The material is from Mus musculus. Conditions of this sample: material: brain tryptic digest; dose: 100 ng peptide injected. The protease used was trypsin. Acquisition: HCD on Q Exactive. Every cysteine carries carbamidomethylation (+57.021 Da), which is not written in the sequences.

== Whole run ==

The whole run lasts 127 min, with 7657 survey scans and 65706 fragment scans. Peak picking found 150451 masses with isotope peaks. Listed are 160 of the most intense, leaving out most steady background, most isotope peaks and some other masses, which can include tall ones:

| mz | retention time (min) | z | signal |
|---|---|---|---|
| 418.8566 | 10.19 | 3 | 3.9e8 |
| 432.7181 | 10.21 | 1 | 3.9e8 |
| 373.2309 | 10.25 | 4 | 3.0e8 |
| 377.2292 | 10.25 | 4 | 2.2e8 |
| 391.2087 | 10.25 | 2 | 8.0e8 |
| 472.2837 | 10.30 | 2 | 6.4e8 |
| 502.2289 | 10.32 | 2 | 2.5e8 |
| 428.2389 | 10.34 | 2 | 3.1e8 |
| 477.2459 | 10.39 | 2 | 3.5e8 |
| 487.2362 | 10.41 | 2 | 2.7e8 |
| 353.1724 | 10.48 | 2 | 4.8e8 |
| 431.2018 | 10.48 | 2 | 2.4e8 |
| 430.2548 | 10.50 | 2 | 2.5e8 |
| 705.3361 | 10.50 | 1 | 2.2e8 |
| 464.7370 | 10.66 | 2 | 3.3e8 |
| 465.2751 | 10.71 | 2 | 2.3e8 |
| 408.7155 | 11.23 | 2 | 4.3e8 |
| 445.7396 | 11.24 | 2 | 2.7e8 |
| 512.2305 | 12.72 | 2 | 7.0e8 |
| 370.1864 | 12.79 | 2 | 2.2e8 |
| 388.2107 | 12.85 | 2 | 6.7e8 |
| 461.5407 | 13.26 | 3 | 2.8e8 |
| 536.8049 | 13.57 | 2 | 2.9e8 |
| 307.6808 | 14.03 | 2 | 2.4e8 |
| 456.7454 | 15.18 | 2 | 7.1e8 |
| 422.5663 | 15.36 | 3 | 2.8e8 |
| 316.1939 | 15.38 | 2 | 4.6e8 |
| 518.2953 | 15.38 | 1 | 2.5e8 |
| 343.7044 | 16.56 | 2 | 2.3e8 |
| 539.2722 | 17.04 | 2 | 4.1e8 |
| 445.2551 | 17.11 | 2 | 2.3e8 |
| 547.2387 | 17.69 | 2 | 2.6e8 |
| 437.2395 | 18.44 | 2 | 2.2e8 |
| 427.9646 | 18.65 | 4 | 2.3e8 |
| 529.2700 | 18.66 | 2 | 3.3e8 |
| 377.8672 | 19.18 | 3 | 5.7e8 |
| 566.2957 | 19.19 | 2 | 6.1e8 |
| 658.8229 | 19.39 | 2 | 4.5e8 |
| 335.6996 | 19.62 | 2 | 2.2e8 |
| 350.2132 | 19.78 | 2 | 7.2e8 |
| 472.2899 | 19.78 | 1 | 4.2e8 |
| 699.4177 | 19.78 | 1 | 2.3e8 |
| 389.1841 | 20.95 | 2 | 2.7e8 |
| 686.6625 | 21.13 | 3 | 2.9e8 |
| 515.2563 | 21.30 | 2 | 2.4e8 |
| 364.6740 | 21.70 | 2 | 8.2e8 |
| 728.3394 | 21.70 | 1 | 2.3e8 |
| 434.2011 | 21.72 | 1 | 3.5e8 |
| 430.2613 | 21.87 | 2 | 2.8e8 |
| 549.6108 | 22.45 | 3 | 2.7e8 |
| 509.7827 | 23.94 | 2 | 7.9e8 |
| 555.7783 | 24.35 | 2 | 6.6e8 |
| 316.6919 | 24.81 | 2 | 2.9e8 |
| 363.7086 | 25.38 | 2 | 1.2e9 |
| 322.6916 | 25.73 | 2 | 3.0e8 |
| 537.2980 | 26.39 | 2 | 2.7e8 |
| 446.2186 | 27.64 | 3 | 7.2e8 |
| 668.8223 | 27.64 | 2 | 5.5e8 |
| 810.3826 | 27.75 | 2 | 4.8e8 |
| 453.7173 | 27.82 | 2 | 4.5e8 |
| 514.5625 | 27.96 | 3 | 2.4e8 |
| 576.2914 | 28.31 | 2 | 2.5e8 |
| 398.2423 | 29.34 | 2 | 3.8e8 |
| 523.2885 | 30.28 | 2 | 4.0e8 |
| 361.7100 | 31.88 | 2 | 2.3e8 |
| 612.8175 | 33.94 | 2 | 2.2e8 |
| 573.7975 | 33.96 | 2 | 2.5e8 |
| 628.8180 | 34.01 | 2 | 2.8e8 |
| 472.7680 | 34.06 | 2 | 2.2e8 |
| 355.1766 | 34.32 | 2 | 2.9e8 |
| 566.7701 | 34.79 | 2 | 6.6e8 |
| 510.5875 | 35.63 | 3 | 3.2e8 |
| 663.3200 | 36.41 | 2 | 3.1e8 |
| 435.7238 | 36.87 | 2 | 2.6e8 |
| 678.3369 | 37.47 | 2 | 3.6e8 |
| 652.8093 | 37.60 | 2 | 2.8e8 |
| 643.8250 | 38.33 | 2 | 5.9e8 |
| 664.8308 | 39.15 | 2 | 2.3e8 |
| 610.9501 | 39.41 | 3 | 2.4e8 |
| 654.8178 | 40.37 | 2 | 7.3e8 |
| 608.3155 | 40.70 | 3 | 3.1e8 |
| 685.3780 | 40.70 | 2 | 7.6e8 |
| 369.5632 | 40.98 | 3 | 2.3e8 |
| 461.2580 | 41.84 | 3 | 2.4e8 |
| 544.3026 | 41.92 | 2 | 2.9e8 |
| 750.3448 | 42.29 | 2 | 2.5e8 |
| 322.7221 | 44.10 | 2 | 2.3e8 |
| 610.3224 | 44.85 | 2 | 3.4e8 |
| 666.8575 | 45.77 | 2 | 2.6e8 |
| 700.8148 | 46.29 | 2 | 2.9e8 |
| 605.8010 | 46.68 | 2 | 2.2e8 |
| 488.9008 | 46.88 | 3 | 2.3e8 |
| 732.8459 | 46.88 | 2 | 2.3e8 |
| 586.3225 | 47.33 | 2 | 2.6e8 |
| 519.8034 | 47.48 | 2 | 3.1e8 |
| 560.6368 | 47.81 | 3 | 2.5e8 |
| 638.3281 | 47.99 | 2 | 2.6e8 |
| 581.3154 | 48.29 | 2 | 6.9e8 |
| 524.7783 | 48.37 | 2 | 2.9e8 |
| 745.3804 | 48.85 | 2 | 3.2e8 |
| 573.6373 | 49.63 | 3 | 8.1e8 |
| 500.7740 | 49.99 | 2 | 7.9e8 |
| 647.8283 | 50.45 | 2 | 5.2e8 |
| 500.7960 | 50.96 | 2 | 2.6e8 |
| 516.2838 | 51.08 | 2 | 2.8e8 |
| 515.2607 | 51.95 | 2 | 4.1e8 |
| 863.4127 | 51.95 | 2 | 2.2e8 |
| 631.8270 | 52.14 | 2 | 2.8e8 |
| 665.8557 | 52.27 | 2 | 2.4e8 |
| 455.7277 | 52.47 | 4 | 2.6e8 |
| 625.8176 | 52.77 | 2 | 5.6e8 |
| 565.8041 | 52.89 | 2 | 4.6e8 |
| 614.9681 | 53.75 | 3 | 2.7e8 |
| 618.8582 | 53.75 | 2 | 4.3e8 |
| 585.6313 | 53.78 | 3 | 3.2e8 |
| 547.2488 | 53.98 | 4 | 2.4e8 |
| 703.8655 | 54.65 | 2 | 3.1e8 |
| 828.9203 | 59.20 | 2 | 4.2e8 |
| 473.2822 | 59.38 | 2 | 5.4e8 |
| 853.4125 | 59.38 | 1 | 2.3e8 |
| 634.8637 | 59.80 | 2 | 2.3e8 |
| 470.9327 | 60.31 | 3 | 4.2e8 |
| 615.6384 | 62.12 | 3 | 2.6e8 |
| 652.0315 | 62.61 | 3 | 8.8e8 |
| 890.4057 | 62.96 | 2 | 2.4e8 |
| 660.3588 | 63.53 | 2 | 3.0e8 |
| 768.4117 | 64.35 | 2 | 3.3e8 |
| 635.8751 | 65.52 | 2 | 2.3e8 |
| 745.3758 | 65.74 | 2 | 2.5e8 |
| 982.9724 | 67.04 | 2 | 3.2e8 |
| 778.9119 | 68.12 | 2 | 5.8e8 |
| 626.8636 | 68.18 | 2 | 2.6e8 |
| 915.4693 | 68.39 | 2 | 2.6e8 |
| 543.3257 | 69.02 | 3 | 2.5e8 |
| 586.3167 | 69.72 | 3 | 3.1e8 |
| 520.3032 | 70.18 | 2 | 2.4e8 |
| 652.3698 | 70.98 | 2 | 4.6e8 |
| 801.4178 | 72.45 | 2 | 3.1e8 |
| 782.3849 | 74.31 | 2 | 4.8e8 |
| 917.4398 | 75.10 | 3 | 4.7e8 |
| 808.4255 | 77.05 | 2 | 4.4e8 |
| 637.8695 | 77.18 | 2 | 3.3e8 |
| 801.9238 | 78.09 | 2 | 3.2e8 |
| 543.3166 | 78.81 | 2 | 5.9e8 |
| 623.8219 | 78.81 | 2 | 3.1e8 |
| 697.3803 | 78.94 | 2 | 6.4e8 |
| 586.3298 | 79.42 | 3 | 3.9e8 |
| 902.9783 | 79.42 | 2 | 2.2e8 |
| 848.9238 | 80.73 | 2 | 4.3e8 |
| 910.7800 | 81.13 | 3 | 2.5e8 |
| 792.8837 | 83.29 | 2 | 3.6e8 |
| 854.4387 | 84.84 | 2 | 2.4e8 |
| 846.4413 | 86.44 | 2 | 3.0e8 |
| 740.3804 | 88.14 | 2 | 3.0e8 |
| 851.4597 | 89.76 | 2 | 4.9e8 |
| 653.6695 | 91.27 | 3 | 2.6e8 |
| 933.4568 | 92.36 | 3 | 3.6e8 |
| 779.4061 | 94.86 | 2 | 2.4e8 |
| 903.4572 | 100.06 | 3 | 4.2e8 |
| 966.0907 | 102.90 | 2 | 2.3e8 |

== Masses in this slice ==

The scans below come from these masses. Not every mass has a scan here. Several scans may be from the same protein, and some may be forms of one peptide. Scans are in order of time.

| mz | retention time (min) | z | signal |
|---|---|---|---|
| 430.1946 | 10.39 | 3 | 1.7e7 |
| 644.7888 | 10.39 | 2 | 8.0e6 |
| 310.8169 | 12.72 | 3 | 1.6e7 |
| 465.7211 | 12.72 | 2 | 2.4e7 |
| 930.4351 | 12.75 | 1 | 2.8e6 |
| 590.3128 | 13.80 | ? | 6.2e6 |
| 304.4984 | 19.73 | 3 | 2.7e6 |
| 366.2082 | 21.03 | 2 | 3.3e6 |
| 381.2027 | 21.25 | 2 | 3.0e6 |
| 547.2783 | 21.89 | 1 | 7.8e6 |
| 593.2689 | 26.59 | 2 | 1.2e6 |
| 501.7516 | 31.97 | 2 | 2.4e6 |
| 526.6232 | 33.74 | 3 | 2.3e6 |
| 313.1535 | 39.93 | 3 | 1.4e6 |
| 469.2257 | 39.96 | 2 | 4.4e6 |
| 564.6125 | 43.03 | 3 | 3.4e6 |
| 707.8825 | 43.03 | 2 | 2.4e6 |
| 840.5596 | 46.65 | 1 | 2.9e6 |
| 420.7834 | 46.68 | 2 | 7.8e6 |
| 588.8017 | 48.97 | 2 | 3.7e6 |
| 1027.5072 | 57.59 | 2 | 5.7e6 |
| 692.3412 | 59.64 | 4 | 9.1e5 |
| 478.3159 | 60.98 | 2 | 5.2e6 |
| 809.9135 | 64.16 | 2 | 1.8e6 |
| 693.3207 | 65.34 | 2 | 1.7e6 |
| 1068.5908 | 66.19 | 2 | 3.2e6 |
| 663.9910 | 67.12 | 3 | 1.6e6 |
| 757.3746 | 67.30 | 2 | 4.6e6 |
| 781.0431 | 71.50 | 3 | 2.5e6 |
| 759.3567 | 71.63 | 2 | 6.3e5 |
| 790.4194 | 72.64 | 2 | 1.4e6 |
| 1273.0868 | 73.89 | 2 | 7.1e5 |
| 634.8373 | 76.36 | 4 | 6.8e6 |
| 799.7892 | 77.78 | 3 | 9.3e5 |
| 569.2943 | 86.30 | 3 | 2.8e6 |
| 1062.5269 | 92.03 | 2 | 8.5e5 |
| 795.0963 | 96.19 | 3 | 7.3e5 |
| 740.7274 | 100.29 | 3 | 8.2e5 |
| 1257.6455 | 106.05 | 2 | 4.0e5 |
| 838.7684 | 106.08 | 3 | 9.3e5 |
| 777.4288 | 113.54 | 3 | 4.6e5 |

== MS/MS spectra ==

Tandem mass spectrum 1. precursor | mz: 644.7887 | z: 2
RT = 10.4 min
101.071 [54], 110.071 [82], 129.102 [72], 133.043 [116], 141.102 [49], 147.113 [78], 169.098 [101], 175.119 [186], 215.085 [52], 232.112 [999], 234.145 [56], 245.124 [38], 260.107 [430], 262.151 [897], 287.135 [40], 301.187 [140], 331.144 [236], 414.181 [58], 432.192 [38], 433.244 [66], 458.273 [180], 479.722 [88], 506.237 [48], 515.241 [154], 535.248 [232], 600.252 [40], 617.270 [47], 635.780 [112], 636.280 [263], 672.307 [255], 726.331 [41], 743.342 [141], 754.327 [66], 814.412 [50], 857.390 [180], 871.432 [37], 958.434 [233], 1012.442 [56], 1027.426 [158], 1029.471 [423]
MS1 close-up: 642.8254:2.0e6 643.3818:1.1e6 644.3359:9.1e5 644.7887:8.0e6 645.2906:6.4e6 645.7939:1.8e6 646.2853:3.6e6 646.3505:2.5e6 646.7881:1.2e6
Shortlist:
- CVATNAHGTDSR (prob. 0.99)
Explained peaks:
175.12: y1
262.15: y2
535.25: y5
672.31: y6
743.34: y7
857.39: y8
958.43: y9
479.72: y9 2+
1029.47: y10
515.24: y10 2+
260.11: b2
331.14: b3
432.19: b4
617.27: b6
754.33: b7
1027.43: b10
245.12: y2-NH3
1012.44: y10-NH3
506.24: y10-H2O 2+
414.18: b4-H2O
600.25: b6-NH3
133.04: a1
232.11: a2
726.33: a7
635.78: parent-H2O 2+
636.28: parent-NH3 2+
287.14: internal ATN
110.07: imm(H)

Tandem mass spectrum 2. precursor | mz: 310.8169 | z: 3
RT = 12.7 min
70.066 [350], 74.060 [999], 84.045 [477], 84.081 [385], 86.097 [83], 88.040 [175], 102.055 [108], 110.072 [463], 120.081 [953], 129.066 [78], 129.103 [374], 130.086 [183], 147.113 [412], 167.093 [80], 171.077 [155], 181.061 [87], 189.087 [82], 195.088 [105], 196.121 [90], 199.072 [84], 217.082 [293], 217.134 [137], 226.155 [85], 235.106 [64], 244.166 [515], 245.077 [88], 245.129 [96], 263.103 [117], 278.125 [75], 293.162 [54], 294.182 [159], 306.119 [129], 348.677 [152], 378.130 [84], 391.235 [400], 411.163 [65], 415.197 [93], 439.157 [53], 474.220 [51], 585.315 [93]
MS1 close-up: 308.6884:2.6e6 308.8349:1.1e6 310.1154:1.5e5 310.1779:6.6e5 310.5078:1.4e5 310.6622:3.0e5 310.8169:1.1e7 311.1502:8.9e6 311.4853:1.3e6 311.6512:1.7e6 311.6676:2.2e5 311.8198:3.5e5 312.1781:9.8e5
Shortlist:
- TDEGHPFK (prob. 0.90)
- SEEGHPFK (prob. 0.10)
Explained peaks (first sequence):
147.11: y1
74.06: y1 2+
294.18: y2
391.24: y3
196.12: y3 2+
585.32: y5
293.16: y5 2+
415.20: y7 2+
217.08: b2
129.10: y1-H2O
130.09: y1-NH3
348.68: y6-H2O 2+
199.07: b2-H2O
189.09: a2
167.09: internal GH-CO
195.09: internal GH
217.13: internal PF-CO
245.08: internal DE
245.13: internal PF
439.16: internal DEGH
70.07: imm(P)
84.05: imm(E-H2O)
84.08: imm(K-NH3)
88.04: imm(D)
102.06: imm(E)
110.07: imm(H)
120.08: imm(F)

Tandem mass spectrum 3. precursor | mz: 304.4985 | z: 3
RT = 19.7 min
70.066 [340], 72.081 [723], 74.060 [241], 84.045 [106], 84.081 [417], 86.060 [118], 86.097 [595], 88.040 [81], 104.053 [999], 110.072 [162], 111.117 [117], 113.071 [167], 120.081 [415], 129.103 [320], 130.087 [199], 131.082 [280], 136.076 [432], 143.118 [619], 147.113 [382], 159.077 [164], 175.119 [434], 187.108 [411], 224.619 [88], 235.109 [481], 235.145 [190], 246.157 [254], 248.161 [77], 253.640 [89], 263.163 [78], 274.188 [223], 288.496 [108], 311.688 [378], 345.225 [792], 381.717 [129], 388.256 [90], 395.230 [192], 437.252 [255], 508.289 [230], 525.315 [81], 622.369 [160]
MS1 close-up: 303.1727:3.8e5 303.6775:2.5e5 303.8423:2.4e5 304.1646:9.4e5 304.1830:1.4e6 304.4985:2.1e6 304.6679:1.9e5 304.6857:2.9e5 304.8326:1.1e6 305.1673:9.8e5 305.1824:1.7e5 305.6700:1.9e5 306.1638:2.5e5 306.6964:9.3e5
Shortlist:
- MGTPHLQK (prob. 0.99)
Explained peaks:
147.11: y1
74.06: y1 2+
388.26: y3
525.32: y4
263.16: y4 2+
622.37: y5
311.69: y5 2+
129.10: y1-H2O
130.09: y1-NH3
508.29: y4-NH3
381.72: y7-H2O 2+
70.07: imm(P)
84.05: imm(Q-NH3)
84.08: imm(K-NH3)
86.10: imm(L/I)
104.05: imm(M)
110.07: imm(H)

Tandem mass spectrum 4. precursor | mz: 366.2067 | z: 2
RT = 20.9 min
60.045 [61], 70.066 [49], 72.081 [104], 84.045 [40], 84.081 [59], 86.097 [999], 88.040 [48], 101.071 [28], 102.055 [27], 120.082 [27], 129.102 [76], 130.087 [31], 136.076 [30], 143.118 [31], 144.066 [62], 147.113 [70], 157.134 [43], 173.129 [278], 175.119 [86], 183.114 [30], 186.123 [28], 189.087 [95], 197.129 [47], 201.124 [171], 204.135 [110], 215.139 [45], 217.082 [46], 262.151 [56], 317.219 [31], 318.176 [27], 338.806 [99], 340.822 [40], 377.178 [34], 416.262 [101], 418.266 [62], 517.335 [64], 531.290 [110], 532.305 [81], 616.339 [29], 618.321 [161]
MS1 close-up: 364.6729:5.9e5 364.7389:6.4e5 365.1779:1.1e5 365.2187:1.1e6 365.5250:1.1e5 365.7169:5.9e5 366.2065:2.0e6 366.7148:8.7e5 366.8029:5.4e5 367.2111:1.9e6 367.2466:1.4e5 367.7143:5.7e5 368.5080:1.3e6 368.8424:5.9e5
Shortlist:
- ISGDLAR (prob. 0.85)
- something unlisted (prob. 0.15)
Explained peaks:
175.12: y1
531.29: y5
618.32: y6
201.12: b2
183.11: b2-H2O
173.13: a2
60.05: imm(S)
86.10: imm(L/I)
88.04: imm(D)

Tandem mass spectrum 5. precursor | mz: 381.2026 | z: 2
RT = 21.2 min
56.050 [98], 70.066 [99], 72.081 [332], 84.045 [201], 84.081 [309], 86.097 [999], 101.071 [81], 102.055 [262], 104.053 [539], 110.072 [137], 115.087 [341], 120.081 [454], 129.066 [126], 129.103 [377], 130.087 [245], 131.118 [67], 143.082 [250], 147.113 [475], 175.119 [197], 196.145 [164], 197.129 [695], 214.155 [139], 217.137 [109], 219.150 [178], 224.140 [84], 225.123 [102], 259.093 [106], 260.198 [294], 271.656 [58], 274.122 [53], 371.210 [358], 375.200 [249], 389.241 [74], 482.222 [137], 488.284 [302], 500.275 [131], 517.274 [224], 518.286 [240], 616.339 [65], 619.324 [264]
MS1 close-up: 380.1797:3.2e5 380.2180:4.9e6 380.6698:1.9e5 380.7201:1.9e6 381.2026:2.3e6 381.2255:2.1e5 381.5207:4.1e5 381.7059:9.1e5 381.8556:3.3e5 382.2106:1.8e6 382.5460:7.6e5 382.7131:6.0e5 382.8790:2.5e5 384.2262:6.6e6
Shortlist:
- AAMLAER (prob. 0.98)
Explained peaks:
175.12: y1
375.20: y3
488.28: y4
619.32: y5
143.08: b2
274.12: b3
115.09: a2
84.05: imm(E-H2O)
86.10: imm(L/I)
102.06: imm(E)
104.05: imm(M)

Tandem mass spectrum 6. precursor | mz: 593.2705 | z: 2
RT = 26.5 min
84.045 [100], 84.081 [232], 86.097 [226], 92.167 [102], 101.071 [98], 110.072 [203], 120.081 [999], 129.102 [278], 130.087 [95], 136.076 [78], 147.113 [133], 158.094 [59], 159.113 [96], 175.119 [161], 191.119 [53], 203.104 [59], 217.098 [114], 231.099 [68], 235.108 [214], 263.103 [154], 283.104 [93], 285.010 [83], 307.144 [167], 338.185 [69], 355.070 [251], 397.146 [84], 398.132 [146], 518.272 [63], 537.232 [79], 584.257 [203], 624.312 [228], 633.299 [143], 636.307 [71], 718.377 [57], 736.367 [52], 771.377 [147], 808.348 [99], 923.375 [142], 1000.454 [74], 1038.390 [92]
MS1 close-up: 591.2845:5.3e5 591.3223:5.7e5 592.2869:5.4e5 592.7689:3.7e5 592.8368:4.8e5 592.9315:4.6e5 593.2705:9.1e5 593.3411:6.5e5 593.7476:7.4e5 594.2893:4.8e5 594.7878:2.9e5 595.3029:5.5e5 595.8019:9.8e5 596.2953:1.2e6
Shortlist:
- QGNDFGTQYR (prob. 0.99)
Explained peaks:
175.12: y1
338.19: y2
624.31: y5
771.38: y6
1000.45: y8
283.10: b3-NH3
397.15: b4-H2O
398.13: b4-NH3
101.07: a1
158.09: a2
584.26: parent-H2O 2+
84.05: imm(Q-NH3)
120.08: imm(F)
136.08: imm(Y)
Apparently also in the isolation window: FDDGDVTECK, 2+, precursor 593.24. Ions: y1 147.11, b2 263.10, y2 307.14, y4 537.23, y5 636.31, y7 808.35, y8 923.38

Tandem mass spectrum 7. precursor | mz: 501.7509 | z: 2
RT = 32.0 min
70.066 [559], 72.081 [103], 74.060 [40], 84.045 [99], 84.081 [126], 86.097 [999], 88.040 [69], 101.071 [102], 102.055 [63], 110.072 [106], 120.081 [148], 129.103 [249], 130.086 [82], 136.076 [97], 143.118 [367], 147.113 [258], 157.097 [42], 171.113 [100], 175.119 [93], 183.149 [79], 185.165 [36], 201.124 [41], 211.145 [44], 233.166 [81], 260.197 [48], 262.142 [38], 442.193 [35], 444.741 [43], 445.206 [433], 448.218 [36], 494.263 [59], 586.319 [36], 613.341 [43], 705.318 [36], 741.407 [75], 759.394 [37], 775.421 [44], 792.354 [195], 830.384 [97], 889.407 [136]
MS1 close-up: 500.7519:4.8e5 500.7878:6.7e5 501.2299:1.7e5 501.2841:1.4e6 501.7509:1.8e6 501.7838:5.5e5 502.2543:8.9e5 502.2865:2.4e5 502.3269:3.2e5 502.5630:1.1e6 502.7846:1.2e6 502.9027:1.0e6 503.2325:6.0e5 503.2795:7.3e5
Shortlist:
- LPSQEWDK (prob. 0.99)
Explained peaks:
147.11: y1
262.14: y2
448.22: y3
705.32: y5
792.35: y6
889.41: y7
445.21: y7 2+
211.15: b2
129.10: y1-H2O
130.09: y1-NH3
183.15: a2
442.19: internal PSQE
70.07: imm(P)
84.05: imm(E-H2O)
84.08: imm(K-NH3)
86.10: imm(L/I)
88.04: imm(D)
101.07: imm(Q)
102.06: imm(E)

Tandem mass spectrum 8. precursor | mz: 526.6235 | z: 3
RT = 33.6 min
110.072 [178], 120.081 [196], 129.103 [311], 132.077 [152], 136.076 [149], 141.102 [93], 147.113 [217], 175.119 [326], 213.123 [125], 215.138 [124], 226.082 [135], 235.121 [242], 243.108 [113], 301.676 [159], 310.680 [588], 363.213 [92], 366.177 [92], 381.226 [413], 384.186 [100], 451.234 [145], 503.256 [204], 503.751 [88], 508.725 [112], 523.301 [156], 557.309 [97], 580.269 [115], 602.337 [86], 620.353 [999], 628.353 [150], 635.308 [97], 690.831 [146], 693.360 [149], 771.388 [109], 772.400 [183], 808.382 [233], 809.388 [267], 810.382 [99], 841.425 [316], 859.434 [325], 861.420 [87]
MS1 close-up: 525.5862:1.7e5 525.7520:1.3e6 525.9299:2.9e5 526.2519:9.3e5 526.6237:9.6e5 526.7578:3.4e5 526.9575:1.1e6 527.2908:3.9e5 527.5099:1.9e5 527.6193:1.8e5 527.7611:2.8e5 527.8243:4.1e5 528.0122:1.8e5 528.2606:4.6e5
Shortlist:
- KPMSLASGSVPAAPHK (prob. 0.99)
Explained peaks:
147.11: y1
381.23: y3
523.30: y5
620.35: y6
310.68: y6 2+
557.31: b5
628.35: b6
772.40: b8
859.43: b9
129.10: y1-H2O
363.21: y3-H2O
602.34: y13-H2O 2+
841.43: b9-H2O
235.12: internal PH
110.07: imm(H)

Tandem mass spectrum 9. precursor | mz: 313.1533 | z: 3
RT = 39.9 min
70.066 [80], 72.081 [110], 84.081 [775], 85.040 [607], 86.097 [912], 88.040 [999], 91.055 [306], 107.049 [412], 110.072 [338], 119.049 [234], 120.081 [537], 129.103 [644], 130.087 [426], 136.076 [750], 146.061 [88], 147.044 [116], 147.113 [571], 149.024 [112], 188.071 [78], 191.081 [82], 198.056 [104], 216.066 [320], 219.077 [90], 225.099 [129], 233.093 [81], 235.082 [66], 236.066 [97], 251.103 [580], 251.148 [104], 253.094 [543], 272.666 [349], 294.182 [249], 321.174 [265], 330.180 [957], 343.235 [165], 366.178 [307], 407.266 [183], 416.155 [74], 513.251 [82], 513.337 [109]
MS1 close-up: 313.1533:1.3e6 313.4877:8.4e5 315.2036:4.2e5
Shortlist:
- DYDHLFK (prob. 0.99)
Explained peaks:
147.11: y1
294.18: y2
407.27: y3
272.67: y4 2+
330.18: y5 2+
129.10: y1-H2O
130.09: y1-NH3
321.17: y5-H2O 2+
88.04: a1
251.10: a2
225.10: internal DH-CO
253.09: internal DH
366.18: internal DHL
416.16: internal YDH
84.08: imm(K-NH3)
86.10: imm(L/I)
110.07: imm(H)
120.08: imm(F)
136.08: imm(Y)

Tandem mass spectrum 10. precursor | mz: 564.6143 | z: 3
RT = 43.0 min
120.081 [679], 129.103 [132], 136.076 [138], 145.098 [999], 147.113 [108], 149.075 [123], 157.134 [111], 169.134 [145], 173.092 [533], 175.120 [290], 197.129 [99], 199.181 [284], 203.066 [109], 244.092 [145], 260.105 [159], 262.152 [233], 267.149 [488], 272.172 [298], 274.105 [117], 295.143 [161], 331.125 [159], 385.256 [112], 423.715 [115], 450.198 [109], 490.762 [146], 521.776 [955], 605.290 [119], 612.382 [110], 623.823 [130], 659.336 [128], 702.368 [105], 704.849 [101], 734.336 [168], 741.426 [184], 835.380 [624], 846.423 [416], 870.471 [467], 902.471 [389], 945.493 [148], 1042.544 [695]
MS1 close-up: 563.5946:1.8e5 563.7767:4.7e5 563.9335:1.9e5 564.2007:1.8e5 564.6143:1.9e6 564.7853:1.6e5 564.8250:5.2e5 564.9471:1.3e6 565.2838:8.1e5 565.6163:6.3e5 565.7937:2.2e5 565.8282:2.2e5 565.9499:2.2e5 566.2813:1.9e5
Shortlist:
- TASDAGFPVGSHVQYR (prob. 0.99)
Explained peaks:
175.12: y1
702.37: y5
846.42: y7
423.72: y7 2+
945.49: y8
1042.54: y9
521.78: y9 2+
623.82: y11 2+
659.34: y12 2+
173.09: b2
145.10: a2
169.13: internal PV-CO
197.13: internal PV
203.07: internal SD
244.09: internal DAG
274.11: internal ASD
331.13: internal SDAG
120.08: imm(F)
136.08: imm(Y)

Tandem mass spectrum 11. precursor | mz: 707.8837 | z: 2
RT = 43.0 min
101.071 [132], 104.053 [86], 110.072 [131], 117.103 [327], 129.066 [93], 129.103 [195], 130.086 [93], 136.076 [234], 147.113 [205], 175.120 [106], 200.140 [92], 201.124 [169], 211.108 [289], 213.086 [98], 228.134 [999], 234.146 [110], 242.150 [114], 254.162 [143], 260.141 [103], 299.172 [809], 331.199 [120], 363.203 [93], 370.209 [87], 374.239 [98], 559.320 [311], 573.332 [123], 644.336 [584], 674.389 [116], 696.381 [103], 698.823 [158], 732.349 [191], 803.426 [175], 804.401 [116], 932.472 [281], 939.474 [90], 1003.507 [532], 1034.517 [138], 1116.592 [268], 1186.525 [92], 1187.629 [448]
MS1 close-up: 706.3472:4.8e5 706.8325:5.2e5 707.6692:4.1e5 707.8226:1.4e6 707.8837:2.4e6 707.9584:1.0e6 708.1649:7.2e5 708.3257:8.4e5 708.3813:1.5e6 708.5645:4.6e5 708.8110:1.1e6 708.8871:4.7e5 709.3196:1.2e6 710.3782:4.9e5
Shortlist:
- VQALAEETAQNLK (prob. 0.99)
Explained peaks:
147.11: y1
374.24: y3
573.33: y5
674.39: y6
803.43: y7
932.47: y8
1003.51: y9
1116.59: y10
1187.63: y11
228.13: b2
299.17: b3
129.10: y1-H2O
130.09: y1-NH3
211.11: b2-NH3
200.14: a2
101.07: imm(Q)

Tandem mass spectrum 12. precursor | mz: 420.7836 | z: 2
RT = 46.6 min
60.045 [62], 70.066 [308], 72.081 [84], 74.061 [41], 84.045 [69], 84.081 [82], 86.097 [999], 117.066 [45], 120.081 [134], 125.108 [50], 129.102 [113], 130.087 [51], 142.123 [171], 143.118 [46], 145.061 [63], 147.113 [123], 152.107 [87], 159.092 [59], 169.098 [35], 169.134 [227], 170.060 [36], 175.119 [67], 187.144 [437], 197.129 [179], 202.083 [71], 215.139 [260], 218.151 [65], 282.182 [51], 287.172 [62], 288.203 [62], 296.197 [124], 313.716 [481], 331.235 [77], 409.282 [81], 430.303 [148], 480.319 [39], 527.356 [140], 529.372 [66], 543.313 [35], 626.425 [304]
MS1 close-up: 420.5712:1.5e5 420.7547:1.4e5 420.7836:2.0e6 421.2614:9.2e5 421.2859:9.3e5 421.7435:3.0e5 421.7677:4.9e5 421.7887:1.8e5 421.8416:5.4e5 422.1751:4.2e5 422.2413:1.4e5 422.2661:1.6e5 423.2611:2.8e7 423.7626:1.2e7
Shortlist:
- LTPVVLAK (prob. 0.99)
Explained peaks:
147.11: y1
218.15: y2
331.24: y3
430.30: y4
529.37: y5
626.43: y6
313.72: y6 2+
215.14: b2
129.10: y1-H2O
130.09: y1-NH3
197.13: b2-H2O
187.14: a2
296.20: internal PVV
409.28: internal PVVL
480.32: internal PVVLA
70.07: imm(P)
72.08: imm(V)
74.06: imm(T)
84.08: imm(K-NH3)
86.10: imm(L/I)

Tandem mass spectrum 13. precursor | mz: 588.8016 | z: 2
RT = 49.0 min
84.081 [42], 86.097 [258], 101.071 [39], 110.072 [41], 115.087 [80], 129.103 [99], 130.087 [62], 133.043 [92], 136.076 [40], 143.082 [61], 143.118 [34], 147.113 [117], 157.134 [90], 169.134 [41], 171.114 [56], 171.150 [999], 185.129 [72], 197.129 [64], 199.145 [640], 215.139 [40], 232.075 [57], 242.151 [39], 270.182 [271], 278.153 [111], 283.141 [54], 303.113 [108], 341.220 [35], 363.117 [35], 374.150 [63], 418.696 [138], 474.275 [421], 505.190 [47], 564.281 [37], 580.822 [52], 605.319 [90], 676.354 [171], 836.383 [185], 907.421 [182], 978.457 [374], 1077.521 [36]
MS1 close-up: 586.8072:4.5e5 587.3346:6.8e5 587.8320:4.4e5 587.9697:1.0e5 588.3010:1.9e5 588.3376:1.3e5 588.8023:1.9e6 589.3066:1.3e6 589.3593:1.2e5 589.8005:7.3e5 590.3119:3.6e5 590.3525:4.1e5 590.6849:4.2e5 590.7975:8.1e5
Shortlist:
- VVAACAMPVMK (prob. 0.99)
Explained peaks:
147.11: y1
278.15: y2
474.28: y4
605.32: y5
676.35: y6
836.38: y7
418.70: y7 2+
907.42: y8
978.46: y9
1077.52: y10
199.15: b2
270.18: b3
341.22: b4
129.10: y1-H2O
130.09: y1-NH3
171.15: a2
115.09: internal AA-CO
143.08: internal AA
143.12: internal VA-CO
169.13: internal PV-CO
171.11: internal VA
197.13: internal PV
232.08: internal AC
242.15: internal VAA
303.11: internal AAC
363.12: internal CAM
374.15: internal AACA
84.08: imm(K-NH3)
133.04: imm(C(cam))

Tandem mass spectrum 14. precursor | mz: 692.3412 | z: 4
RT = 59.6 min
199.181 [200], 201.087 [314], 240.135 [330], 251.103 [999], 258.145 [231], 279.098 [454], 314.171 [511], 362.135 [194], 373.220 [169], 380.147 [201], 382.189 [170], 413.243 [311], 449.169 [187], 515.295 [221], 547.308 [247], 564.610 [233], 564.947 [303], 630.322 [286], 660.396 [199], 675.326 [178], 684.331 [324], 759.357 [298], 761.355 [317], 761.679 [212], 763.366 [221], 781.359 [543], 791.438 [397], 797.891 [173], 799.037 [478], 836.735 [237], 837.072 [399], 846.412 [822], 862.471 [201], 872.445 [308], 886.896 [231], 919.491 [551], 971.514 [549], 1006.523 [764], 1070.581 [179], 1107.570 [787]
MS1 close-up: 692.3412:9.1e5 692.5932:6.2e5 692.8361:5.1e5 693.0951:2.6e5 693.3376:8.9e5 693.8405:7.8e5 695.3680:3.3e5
Shortlist:
- QQSAPVSTLYPSTSNLLTN[Deamidated]HQHEGR (prob. 0.30)
- QQSAPVSTLYPSTSN[Deamidated]LLTNHQHEGR (prob. 0.20)
- something unlisted (prob. 0.50)
Explained peaks (first sequence):
763.37: y6
382.19: y6 2+
797.89: y14 2+
846.41: y15 2+
564.61: y15 3+
564.95: y15 3+ iso1

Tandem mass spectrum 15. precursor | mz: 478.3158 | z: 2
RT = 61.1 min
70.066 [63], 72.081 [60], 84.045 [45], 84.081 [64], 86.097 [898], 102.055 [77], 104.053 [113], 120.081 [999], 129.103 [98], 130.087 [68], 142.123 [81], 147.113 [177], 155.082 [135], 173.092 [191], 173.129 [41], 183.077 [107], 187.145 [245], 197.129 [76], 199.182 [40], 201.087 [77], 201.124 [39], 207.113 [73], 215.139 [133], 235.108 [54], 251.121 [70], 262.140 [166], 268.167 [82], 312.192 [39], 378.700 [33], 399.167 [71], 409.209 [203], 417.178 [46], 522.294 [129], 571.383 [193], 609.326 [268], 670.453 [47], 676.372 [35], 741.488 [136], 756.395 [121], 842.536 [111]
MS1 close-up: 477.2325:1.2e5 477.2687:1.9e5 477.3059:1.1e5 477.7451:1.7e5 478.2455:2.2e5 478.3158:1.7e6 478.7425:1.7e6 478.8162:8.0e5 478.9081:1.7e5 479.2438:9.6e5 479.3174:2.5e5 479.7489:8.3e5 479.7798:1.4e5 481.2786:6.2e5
Shortlist:
- ITAVPTLLK (prob. 0.99)
Explained peaks:
147.11: y1
571.38: y5
670.45: y6
741.49: y7
842.54: y8
215.14: b2
129.10: y1-H2O
130.09: y1-NH3
197.13: b2-H2O
268.17: b3-H2O
187.15: a2
155.08: internal TA-H2O
173.09: internal TA
312.19: internal PTL
70.07: imm(P)
72.08: imm(V)
84.08: imm(K-NH3)
86.10: imm(L/I)
Apparently also in the isolation window: EAFSLFDK, 2+, precursor 478.74. Ions: b2 201.09, y2 262.14, y3 409.21, y4 522.29, y5 609.33, y6 756.40

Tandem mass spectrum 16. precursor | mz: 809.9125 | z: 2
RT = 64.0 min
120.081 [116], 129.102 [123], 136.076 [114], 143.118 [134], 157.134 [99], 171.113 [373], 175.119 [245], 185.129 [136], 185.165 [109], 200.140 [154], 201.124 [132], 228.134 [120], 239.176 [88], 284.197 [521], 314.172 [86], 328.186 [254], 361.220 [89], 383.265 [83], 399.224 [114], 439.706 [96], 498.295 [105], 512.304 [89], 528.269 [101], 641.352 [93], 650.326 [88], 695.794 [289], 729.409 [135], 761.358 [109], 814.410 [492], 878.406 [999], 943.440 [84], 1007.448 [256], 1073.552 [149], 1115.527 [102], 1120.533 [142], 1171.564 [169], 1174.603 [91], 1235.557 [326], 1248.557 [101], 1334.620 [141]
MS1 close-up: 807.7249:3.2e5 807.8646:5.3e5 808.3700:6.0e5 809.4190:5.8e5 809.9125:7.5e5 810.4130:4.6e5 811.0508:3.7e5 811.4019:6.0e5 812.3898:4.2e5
Shortlist:
- ALEMTCAIQNQLAR (prob. 0.90)
Explained peaks:
175.12: y1
729.41: y6
1073.55: y9
1174.60: y10
185.13: b2
314.17: b3
157.13: a2
Apparently also in the isolation window: AVLVDLEPGTM[Oxidation]DSVR, 2+, precursor 809.41. Ions: b2 171.11, b3 284.20, y3 361.22, b4 383.27, b5 498.30, y8 878.41, y9 1007.45, y10 1120.53, y11 1235.56, y12 1334.62

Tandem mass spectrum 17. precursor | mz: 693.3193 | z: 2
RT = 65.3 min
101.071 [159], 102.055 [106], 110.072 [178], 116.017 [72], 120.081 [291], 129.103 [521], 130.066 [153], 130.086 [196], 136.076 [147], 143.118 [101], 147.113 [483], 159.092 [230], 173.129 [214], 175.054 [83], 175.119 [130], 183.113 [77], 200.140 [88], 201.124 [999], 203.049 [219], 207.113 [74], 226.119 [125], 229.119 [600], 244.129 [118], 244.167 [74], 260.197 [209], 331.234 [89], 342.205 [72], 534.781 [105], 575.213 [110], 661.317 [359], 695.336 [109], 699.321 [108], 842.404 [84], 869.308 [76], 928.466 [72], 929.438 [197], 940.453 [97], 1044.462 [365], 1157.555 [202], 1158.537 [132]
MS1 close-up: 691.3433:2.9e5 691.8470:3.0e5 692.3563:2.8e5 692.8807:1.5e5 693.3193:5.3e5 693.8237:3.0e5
Shortlist:
- [Acetyl]-CDKEFM[Oxidation]WALK (prob. 0.99)
Explained peaks:
147.11: y1
260.20: y2
331.23: y3
940.45: y7
534.78: y8 2+
203.05: b1
575.21: b4
869.31: b6
129.10: y1-H2O
130.09: y1-NH3
175.05: a1
661.32: parent-CH4SO 2+
102.06: imm(E)
120.08: imm(F)
159.09: imm(W)

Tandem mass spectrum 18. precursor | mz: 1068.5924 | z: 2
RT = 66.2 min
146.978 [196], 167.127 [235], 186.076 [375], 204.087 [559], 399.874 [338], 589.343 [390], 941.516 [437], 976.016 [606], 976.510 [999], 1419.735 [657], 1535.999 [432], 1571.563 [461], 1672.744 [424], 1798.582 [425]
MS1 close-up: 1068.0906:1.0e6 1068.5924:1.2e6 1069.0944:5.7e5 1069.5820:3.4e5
Shortlist:
- LFQVRASSSGATRAVEVMPK at M+2 (prob. 0.35)
- something unlisted (prob. 0.65)
Explained peaks:
1419.74: y14
976.51: b9

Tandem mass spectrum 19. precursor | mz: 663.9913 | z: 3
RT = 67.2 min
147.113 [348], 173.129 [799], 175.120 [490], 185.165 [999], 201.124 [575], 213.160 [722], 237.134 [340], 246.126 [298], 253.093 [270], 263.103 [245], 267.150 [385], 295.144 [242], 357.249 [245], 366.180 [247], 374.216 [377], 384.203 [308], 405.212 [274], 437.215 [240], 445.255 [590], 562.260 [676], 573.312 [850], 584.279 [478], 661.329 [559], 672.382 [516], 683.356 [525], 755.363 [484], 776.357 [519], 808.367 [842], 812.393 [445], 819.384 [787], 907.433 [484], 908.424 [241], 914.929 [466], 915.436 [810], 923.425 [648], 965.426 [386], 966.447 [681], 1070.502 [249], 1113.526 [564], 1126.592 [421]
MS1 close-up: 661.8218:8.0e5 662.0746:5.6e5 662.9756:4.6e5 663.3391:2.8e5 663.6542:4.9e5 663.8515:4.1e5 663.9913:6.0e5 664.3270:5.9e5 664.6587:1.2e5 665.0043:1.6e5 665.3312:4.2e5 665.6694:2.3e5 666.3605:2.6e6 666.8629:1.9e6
Shortlist:
- HDIAFVEFDNEVQAGAAR at M+1 (prob. 0.90)
Explained peaks:
175.12: y1
374.22: y4
445.26: y5
573.31: y6
672.38: y7
253.09: b2
366.18: b3
437.22: b4
584.28: b5
683.36: b6
812.39: b7
808.37: b14 2+

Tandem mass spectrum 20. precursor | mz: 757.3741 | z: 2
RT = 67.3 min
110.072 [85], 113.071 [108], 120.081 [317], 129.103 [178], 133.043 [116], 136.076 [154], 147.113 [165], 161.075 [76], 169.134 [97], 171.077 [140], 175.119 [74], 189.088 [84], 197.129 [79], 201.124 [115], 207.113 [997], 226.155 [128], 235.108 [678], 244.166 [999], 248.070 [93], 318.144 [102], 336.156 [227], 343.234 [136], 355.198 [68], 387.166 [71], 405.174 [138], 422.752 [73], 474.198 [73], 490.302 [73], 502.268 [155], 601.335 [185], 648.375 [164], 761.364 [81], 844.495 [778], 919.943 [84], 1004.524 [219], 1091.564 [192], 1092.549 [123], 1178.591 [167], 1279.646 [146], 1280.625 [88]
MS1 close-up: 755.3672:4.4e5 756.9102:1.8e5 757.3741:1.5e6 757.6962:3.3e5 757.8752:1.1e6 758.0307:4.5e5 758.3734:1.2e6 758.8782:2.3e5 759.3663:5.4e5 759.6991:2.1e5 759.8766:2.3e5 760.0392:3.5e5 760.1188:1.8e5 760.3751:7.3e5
Shortlist:
- SFTSSCPVSAFVPK (prob. 0.99)
Explained peaks:
147.11: y1
244.17: y2
343.23: y3
490.30: y4
648.38: y6
844.50: y8
422.75: y8 2+
1004.52: y9
1091.56: y10
1178.59: y11
1279.65: y12
235.11: b2
336.16: b3
129.10: y1-H2O
226.16: y2-H2O
318.14: b3-H2O
405.17: b4-H2O
207.11: a2
169.13: internal PV-CO
171.08: internal TS-H2O
189.09: internal TS
197.13: internal PV
248.07: internal SC
355.20: internal PVSA
502.27: internal PVSAF
601.34: internal PVSAFV
120.08: imm(F)
133.04: imm(C(cam))

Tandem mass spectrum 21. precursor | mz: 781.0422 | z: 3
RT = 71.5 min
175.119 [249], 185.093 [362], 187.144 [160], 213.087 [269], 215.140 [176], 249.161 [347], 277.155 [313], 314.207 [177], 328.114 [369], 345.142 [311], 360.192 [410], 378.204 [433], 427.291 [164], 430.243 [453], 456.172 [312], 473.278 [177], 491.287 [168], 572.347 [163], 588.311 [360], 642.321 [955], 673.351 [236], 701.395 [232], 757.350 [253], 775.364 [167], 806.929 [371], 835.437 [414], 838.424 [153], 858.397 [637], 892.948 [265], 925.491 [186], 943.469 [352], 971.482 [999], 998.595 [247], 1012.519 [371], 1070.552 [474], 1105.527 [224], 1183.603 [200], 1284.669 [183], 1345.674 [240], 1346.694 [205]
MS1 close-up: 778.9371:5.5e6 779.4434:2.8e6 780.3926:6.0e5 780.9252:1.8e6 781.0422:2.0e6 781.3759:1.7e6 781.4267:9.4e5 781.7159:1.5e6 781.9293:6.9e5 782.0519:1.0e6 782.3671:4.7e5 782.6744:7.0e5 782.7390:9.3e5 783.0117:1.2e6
Shortlist:
- DPDQTDGPGLGYLSSHIANVER (prob. 0.99)
Explained peaks:
175.12: y1
588.31: y5
701.40: y6
925.49: y8
1012.52: y9
1345.67: y12
673.35: y12 2+
806.93: y15 2+
835.44: y16 2+
892.95: y17 2+
943.47: y18 2+
213.09: b2
328.11: b3
456.17: b4
185.09: a2
775.36: parent-NH3 3+
345.14: internal DQT

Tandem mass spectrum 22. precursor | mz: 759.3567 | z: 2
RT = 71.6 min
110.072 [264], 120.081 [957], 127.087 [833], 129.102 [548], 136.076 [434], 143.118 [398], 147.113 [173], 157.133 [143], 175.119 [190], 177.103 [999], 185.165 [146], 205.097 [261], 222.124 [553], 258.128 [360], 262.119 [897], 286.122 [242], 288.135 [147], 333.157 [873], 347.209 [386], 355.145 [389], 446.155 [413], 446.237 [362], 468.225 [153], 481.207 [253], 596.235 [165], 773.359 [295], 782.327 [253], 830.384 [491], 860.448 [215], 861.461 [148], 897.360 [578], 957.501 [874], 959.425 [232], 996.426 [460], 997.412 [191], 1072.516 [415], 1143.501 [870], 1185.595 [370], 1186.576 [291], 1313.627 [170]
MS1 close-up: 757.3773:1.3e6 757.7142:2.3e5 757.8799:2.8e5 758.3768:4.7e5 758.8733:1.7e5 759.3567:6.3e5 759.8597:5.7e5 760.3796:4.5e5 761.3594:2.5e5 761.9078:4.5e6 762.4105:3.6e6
Shortlist:
- GFGIFVDSVDSCSK (prob. 0.99)
Explained peaks:
147.11: y1
481.21: y4
596.24: y5
782.33: y7
897.36: y8
996.43: y9
1143.50: y10
205.10: b2
262.12: b3
129.10: y1-H2O
177.10: a2
120.08: imm(F)

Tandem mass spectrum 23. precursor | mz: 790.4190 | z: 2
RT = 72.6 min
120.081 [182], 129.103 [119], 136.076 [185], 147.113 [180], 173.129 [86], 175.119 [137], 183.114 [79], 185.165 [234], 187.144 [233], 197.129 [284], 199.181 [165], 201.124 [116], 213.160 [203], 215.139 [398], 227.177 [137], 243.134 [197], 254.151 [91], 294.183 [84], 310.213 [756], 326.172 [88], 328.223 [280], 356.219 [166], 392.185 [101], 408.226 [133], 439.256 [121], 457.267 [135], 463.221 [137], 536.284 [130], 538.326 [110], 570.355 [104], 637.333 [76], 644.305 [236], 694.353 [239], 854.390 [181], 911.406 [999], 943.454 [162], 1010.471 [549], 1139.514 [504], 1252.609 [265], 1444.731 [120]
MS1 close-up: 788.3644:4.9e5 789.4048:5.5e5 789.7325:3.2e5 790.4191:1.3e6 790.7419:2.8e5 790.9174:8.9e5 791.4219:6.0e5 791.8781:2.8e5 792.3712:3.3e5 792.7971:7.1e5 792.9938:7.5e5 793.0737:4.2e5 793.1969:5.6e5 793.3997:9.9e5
Shortlist:
- LTLLEVGCGTGANFK (prob. 0.99)
Explained peaks:
147.11: y1
294.18: y2
408.23: y3
536.28: y5
637.33: y6
694.35: y7
854.39: y8
911.41: y9
1010.47: y10
1139.51: y11
1252.61: y12
215.14: b2
328.22: b3
570.36: b5
129.10: y1-H2O
197.13: b2-H2O
310.21: b3-H2O
187.14: a2
199.18: internal LL-CO
227.18: internal LL
243.13: internal LE
356.22: internal LLE
457.27: internal TLLE
120.08: imm(F)

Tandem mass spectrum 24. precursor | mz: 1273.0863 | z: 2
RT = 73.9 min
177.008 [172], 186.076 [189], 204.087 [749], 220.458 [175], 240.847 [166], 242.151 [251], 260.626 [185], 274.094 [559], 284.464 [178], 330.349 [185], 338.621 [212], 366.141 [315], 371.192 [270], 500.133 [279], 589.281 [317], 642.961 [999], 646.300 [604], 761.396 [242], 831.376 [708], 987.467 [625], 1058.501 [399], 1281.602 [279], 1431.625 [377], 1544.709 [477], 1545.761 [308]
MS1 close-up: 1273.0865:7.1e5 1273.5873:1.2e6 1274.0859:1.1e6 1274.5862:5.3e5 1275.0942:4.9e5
Shortlist:
- LQEALDAEMLEDEAGVGGAGPGGACK (prob. 0.90)
Explained peaks:
589.28: y6
646.30: y7
831.38: y10
987.47: y12
1058.50: y13
1431.63: y16
1544.71: y17
242.15: b2
371.19: b3

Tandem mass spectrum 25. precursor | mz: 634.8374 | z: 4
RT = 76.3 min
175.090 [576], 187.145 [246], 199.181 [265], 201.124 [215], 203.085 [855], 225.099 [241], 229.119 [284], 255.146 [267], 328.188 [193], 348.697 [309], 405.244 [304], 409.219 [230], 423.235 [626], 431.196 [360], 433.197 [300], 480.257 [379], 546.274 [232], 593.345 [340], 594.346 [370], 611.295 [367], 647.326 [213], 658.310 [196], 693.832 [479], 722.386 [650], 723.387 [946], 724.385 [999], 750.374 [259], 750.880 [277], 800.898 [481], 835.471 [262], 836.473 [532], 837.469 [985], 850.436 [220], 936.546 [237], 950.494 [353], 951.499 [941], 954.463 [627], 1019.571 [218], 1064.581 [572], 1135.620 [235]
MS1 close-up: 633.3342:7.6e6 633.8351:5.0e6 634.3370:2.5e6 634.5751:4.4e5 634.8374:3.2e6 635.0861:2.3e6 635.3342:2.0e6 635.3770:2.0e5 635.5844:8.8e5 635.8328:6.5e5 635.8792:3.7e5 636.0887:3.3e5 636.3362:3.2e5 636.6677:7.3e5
Shortlist:
- [Acetyl]-PSTFFNLTMAFSLSLLGTLMFR (prob. 0.50)
- something unlisted (prob. 0.50)
Explained peaks:
724.39: y6
837.47: y7
1019.57: y9-H2O
Apparently also in the isolation window: MALDIEIAAYR, 2+, precursor 633.33. Ions: b2 203.09, y3 409.22, b4 431.20, y4 480.26, y6 722.39, y7 835.47, y8 950.49

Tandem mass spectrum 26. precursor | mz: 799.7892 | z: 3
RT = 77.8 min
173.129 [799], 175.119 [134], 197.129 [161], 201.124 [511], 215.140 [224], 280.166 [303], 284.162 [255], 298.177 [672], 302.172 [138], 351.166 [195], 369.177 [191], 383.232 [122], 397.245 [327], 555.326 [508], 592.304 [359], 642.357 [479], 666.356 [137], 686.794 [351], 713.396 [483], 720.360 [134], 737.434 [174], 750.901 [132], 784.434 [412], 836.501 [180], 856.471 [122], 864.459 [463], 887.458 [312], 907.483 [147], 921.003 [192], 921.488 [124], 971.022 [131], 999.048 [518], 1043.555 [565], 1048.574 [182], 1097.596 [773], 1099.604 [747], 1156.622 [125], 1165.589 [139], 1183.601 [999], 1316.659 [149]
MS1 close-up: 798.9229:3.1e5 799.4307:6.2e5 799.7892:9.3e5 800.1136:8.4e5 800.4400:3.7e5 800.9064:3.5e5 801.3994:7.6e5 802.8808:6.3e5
Shortlist:
- TVTVGVEYRPVVAELAASPPSVR (prob. 0.99)
Explained peaks:
175.12: y1
555.33: y5
642.36: y6
713.40: y7
784.43: y8
1097.60: y11
921.00: y17 2+
999.05: y19 2+
1048.57: y20 2+
201.12: b2
302.17: b3
750.90: b14 2+
284.16: b3-H2O
383.23: b4-H2O
173.13: a2
197.13: internal PV
369.18: internal SPPS

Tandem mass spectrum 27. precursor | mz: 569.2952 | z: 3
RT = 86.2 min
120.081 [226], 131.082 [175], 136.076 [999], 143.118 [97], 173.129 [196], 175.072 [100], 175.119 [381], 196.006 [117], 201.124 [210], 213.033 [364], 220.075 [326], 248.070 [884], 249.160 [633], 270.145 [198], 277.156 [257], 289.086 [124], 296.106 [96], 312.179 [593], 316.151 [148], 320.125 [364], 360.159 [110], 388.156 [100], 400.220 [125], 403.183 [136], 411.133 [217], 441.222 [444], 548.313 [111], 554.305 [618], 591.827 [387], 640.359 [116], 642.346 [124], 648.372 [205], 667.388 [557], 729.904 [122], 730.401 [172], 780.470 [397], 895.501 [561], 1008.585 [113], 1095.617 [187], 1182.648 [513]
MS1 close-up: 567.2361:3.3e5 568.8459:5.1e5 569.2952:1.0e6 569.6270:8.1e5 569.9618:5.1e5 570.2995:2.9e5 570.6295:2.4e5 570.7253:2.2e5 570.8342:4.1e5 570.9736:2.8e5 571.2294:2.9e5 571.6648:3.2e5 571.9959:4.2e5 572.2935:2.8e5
Shortlist:
- SCYLSSLDLLLEHR (prob. 0.99)
Explained peaks:
175.12: y1
312.18: y2
441.22: y3
554.31: y4
667.39: y5
780.47: y6
895.50: y7
1008.59: y8
1095.62: y9
548.31: y9 2+
1182.65: y10
591.83: y10 2+
648.37: y11 2+
729.90: y12 2+
248.07: b2
411.13: b3
220.08: a2
173.13: internal LS-CO
175.07: internal SS
201.12: internal LS
249.16: internal YL-CO
277.16: internal YL
316.15: internal SLD
403.18: internal SSLD
136.08: imm(Y)
730.40: y12 2+ iso1

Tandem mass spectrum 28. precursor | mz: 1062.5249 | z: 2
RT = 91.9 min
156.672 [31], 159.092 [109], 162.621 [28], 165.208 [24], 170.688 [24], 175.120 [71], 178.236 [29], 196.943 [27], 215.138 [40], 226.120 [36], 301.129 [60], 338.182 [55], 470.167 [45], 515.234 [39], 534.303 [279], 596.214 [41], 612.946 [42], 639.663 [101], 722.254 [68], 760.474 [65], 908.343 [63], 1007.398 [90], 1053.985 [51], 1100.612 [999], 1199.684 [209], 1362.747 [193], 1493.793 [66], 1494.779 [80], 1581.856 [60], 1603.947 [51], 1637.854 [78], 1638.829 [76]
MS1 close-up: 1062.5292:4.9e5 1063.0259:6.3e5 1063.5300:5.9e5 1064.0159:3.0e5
Shortlist:
- WNGEGSMYVPQDLLPVYR (prob. 0.99)
Explained peaks:
175.12: y1
338.18: y2
534.30: y4
760.47: y6
1100.61: y9
1199.68: y10
1362.75: y11
1493.79: y12
1637.85: y14
301.13: b2
470.17: b4-NH3
1007.40: b9-NH3
226.12: internal PQ
159.09: imm(W)

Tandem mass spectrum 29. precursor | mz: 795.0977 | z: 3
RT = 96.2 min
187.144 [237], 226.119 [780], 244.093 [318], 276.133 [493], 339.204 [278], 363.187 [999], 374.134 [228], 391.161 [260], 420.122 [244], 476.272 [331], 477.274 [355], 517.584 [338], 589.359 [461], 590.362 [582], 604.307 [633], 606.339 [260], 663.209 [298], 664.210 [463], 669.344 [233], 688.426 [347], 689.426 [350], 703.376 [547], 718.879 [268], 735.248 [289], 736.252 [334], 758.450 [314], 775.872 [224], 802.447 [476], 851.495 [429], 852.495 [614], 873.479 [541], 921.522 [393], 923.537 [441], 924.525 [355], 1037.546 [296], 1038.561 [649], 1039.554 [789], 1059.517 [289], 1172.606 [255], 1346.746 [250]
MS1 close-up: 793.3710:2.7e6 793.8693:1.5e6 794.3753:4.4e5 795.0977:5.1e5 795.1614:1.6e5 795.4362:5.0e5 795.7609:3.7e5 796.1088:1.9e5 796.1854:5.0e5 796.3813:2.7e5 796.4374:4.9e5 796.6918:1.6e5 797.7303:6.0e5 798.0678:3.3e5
Shortlist:
- SALGQSCLLELPQIAVVGGQSAGK (prob. 0.90)
Explained peaks:
604.31: y7
703.38: y8
802.45: y9
873.48: y10
606.34: y13 2+
1059.52: b10
1172.61: b11
339.20: internal LPQ

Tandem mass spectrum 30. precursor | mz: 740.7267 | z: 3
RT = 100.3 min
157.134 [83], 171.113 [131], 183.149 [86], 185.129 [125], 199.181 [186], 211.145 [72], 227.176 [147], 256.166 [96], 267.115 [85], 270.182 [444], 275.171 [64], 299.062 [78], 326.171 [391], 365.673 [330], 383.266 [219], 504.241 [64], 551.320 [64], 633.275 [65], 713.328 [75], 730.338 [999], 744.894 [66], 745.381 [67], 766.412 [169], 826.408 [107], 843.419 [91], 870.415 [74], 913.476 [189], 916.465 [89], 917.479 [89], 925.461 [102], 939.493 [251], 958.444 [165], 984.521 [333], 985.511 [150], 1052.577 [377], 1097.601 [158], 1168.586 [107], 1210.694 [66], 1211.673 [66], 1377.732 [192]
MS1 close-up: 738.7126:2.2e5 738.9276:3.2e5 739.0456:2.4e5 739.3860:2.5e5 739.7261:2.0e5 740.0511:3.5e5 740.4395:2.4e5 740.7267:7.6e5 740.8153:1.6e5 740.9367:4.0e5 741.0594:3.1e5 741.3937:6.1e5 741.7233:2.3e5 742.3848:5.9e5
Shortlist:
- ILLDAHFELPLDIPEEEAR (prob. 0.90)
Explained peaks:
504.24: y4
633.28: y5
730.34: y6
365.67: y6 2+
843.42: y7
958.44: y8
1168.59: y10
227.18: b2
939.49: b8
1052.58: b9
1377.73: b12
199.18: a2
183.15: internal LP-CO
211.15: internal LP
326.17: internal PLD

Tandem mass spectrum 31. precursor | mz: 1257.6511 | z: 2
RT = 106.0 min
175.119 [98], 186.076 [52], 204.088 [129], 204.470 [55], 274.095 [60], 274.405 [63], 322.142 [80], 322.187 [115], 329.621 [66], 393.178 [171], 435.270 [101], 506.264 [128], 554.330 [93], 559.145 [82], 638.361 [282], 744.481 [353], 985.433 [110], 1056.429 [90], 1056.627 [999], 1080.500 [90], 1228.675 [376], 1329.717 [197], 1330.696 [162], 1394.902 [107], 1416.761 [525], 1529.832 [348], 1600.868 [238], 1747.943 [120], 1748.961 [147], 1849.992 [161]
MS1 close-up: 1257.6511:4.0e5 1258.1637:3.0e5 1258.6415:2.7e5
Shortlist:
- SAYALCTFALSTGDPSQPVLLFR (prob. 0.99)
Explained peaks:
175.12: y1
322.19: y2
435.27: y3
744.48: y6
1056.63: y9
1228.68: y11
1329.72: y12
1416.76: y13
1529.83: y14
1600.87: y15
1747.94: y16
322.14: b3
393.18: b4
506.26: b5
985.43: b9
1080.50: b10-H2O
1748.96: y16 iso1

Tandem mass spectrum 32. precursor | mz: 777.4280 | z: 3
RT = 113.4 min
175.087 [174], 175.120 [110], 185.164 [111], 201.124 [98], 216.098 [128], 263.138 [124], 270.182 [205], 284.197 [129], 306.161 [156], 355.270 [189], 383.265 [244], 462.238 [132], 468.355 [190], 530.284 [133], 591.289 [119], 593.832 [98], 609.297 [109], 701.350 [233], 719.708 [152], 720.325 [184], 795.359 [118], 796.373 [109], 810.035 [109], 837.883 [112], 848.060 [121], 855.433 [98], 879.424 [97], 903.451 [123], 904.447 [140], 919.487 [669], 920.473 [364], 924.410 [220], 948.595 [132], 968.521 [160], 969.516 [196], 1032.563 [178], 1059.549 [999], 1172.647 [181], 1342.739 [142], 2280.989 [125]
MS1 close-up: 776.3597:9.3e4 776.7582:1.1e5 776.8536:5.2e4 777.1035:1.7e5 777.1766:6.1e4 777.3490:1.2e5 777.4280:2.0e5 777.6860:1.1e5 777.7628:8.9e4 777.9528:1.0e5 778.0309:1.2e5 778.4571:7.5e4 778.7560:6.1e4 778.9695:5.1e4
Shortlist:
- SLWFKGGPGGGLIIIDSMPDIR at M+1 (prob. 0.45)
- something unlisted (prob. 0.55)
Explained peaks:
175.12: y1
1059.55: y9
530.28: y9 2+
1172.65: y10
1342.74: y12
201.12: b2
284.20: internal GLI

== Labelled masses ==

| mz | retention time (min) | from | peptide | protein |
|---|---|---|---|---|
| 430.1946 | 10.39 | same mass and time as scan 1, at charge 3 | CVATNAHGTDSR | Icam5 |
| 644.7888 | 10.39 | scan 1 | CVATNAHGTDSR | Icam5 |
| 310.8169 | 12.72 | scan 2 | TDEGHPFK | Rtn1 |
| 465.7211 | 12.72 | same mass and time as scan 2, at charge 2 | TDEGHPFK | Rtn1 |
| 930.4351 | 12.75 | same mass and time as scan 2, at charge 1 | TDEGHPFK | Rtn1 |
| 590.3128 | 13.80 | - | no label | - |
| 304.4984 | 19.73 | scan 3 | MGTPHLQK | Dnm3 (or a close relative) |
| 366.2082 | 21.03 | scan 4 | ISGDLAR | Anxa6 |
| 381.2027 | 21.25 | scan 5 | AAMLAER | Dnm3 |
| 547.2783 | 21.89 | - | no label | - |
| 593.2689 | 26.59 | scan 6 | QGNDFGTQYR | Msra |
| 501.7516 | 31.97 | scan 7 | LPSQEWDK | Alg2 |
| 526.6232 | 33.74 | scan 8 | KPMSLASGSVPAAPHK | Map4 |
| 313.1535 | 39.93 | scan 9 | DYDHLFK | Rab35 |
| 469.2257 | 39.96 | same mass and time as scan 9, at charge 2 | DYDHLFK | Rab35 |
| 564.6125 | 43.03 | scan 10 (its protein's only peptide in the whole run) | TASDAGFPVGSHVQYR | Sez6l2 (rests on one peptide) |
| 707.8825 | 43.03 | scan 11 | VQALAEETAQNLK | Exoc8 |
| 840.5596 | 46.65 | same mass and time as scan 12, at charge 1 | LTPVVLAK | Dctn2 |
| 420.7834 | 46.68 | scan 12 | LTPVVLAK | Dctn2 |
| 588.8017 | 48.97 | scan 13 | VVAACAMPVMK | Ndufs1 |
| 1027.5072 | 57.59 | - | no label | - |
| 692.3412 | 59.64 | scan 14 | QQSAPVSTLYPSTSNLLTN[Deamidated]HQHEGR (only a guess) | Stam, if the peptide is right |
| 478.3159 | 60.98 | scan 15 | ITAVPTLLK | Txndc17 |
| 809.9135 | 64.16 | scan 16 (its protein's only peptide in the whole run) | ALEMTCAIQNQLAR | SH3 domain-binding protein 1 (A0A2R8W6I7) (rests on one peptide) |
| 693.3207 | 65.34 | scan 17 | [Acetyl]-CDKEFM[Oxidation]WALK | Mtpn |
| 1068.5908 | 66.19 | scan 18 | LFQVRASSSGATRAVEVMPK at M+2 (only a guess) | Gsn, if the peptide is right |
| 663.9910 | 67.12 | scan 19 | HDIAFVEFDNEVQAGAAR at M+1 | - |
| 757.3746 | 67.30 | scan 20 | SFTSSCPVSAFVPK | Fahd1 |
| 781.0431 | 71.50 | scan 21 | DPDQTDGPGLGYLSSHIANVER | Gsn |
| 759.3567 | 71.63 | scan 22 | GFGIFVDSVDSCSK | Rapgef2 |
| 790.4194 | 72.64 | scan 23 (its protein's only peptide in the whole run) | LTLLEVGCGTGANFK | Methig1 (rests on one peptide) |
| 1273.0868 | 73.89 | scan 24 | LQEALDAEMLEDEAGVGGAGPGGACK | Hnrnpul2 |
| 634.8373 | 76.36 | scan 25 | [Acetyl]-PSTFFNLTMAFSLSLLGTLMFR (uncertain) | Mtnd4l, if the peptide is right |
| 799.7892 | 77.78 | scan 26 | TVTVGVEYRPVVAELAASPPSVR | Icam5 |
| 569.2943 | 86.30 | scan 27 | SCYLSSLDLLLEHR | Macrod1 |
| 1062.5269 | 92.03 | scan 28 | WNGEGSMYVPQDLLPVYR | Pdxk |
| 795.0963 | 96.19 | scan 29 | SALGQSCLLELPQIAVVGGQSAGK | Dnm3 |
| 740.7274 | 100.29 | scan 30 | ILLDAHFELPLDIPEEEAR | Unc13a |
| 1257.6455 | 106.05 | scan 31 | SAYALCTFALSTGDPSQPVLLFR | Itpa |
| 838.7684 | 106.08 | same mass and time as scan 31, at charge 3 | SAYALCTFALSTGDPSQPVLLFR | Itpa |
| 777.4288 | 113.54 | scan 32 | SLWFKGGPGGGLIIIDSMPDIR at M+1 (only a guess) | Unc13a, if the peptide is right |

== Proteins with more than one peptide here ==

- Scans 1 and 26: 2 peptides of Intercellular adhesion molecule 5 (Icam5, Q60625). These scans cover residues 724-758 of its 917 residues.
- Scans 3, 5 and 29: 3 peptides of Dynamin-3 (Dnm3, Q8BZ98). These scans cover residues 21-44, 250-256 and 272-279 of its 863 residues. 1 of the peptides could also come from a close relative.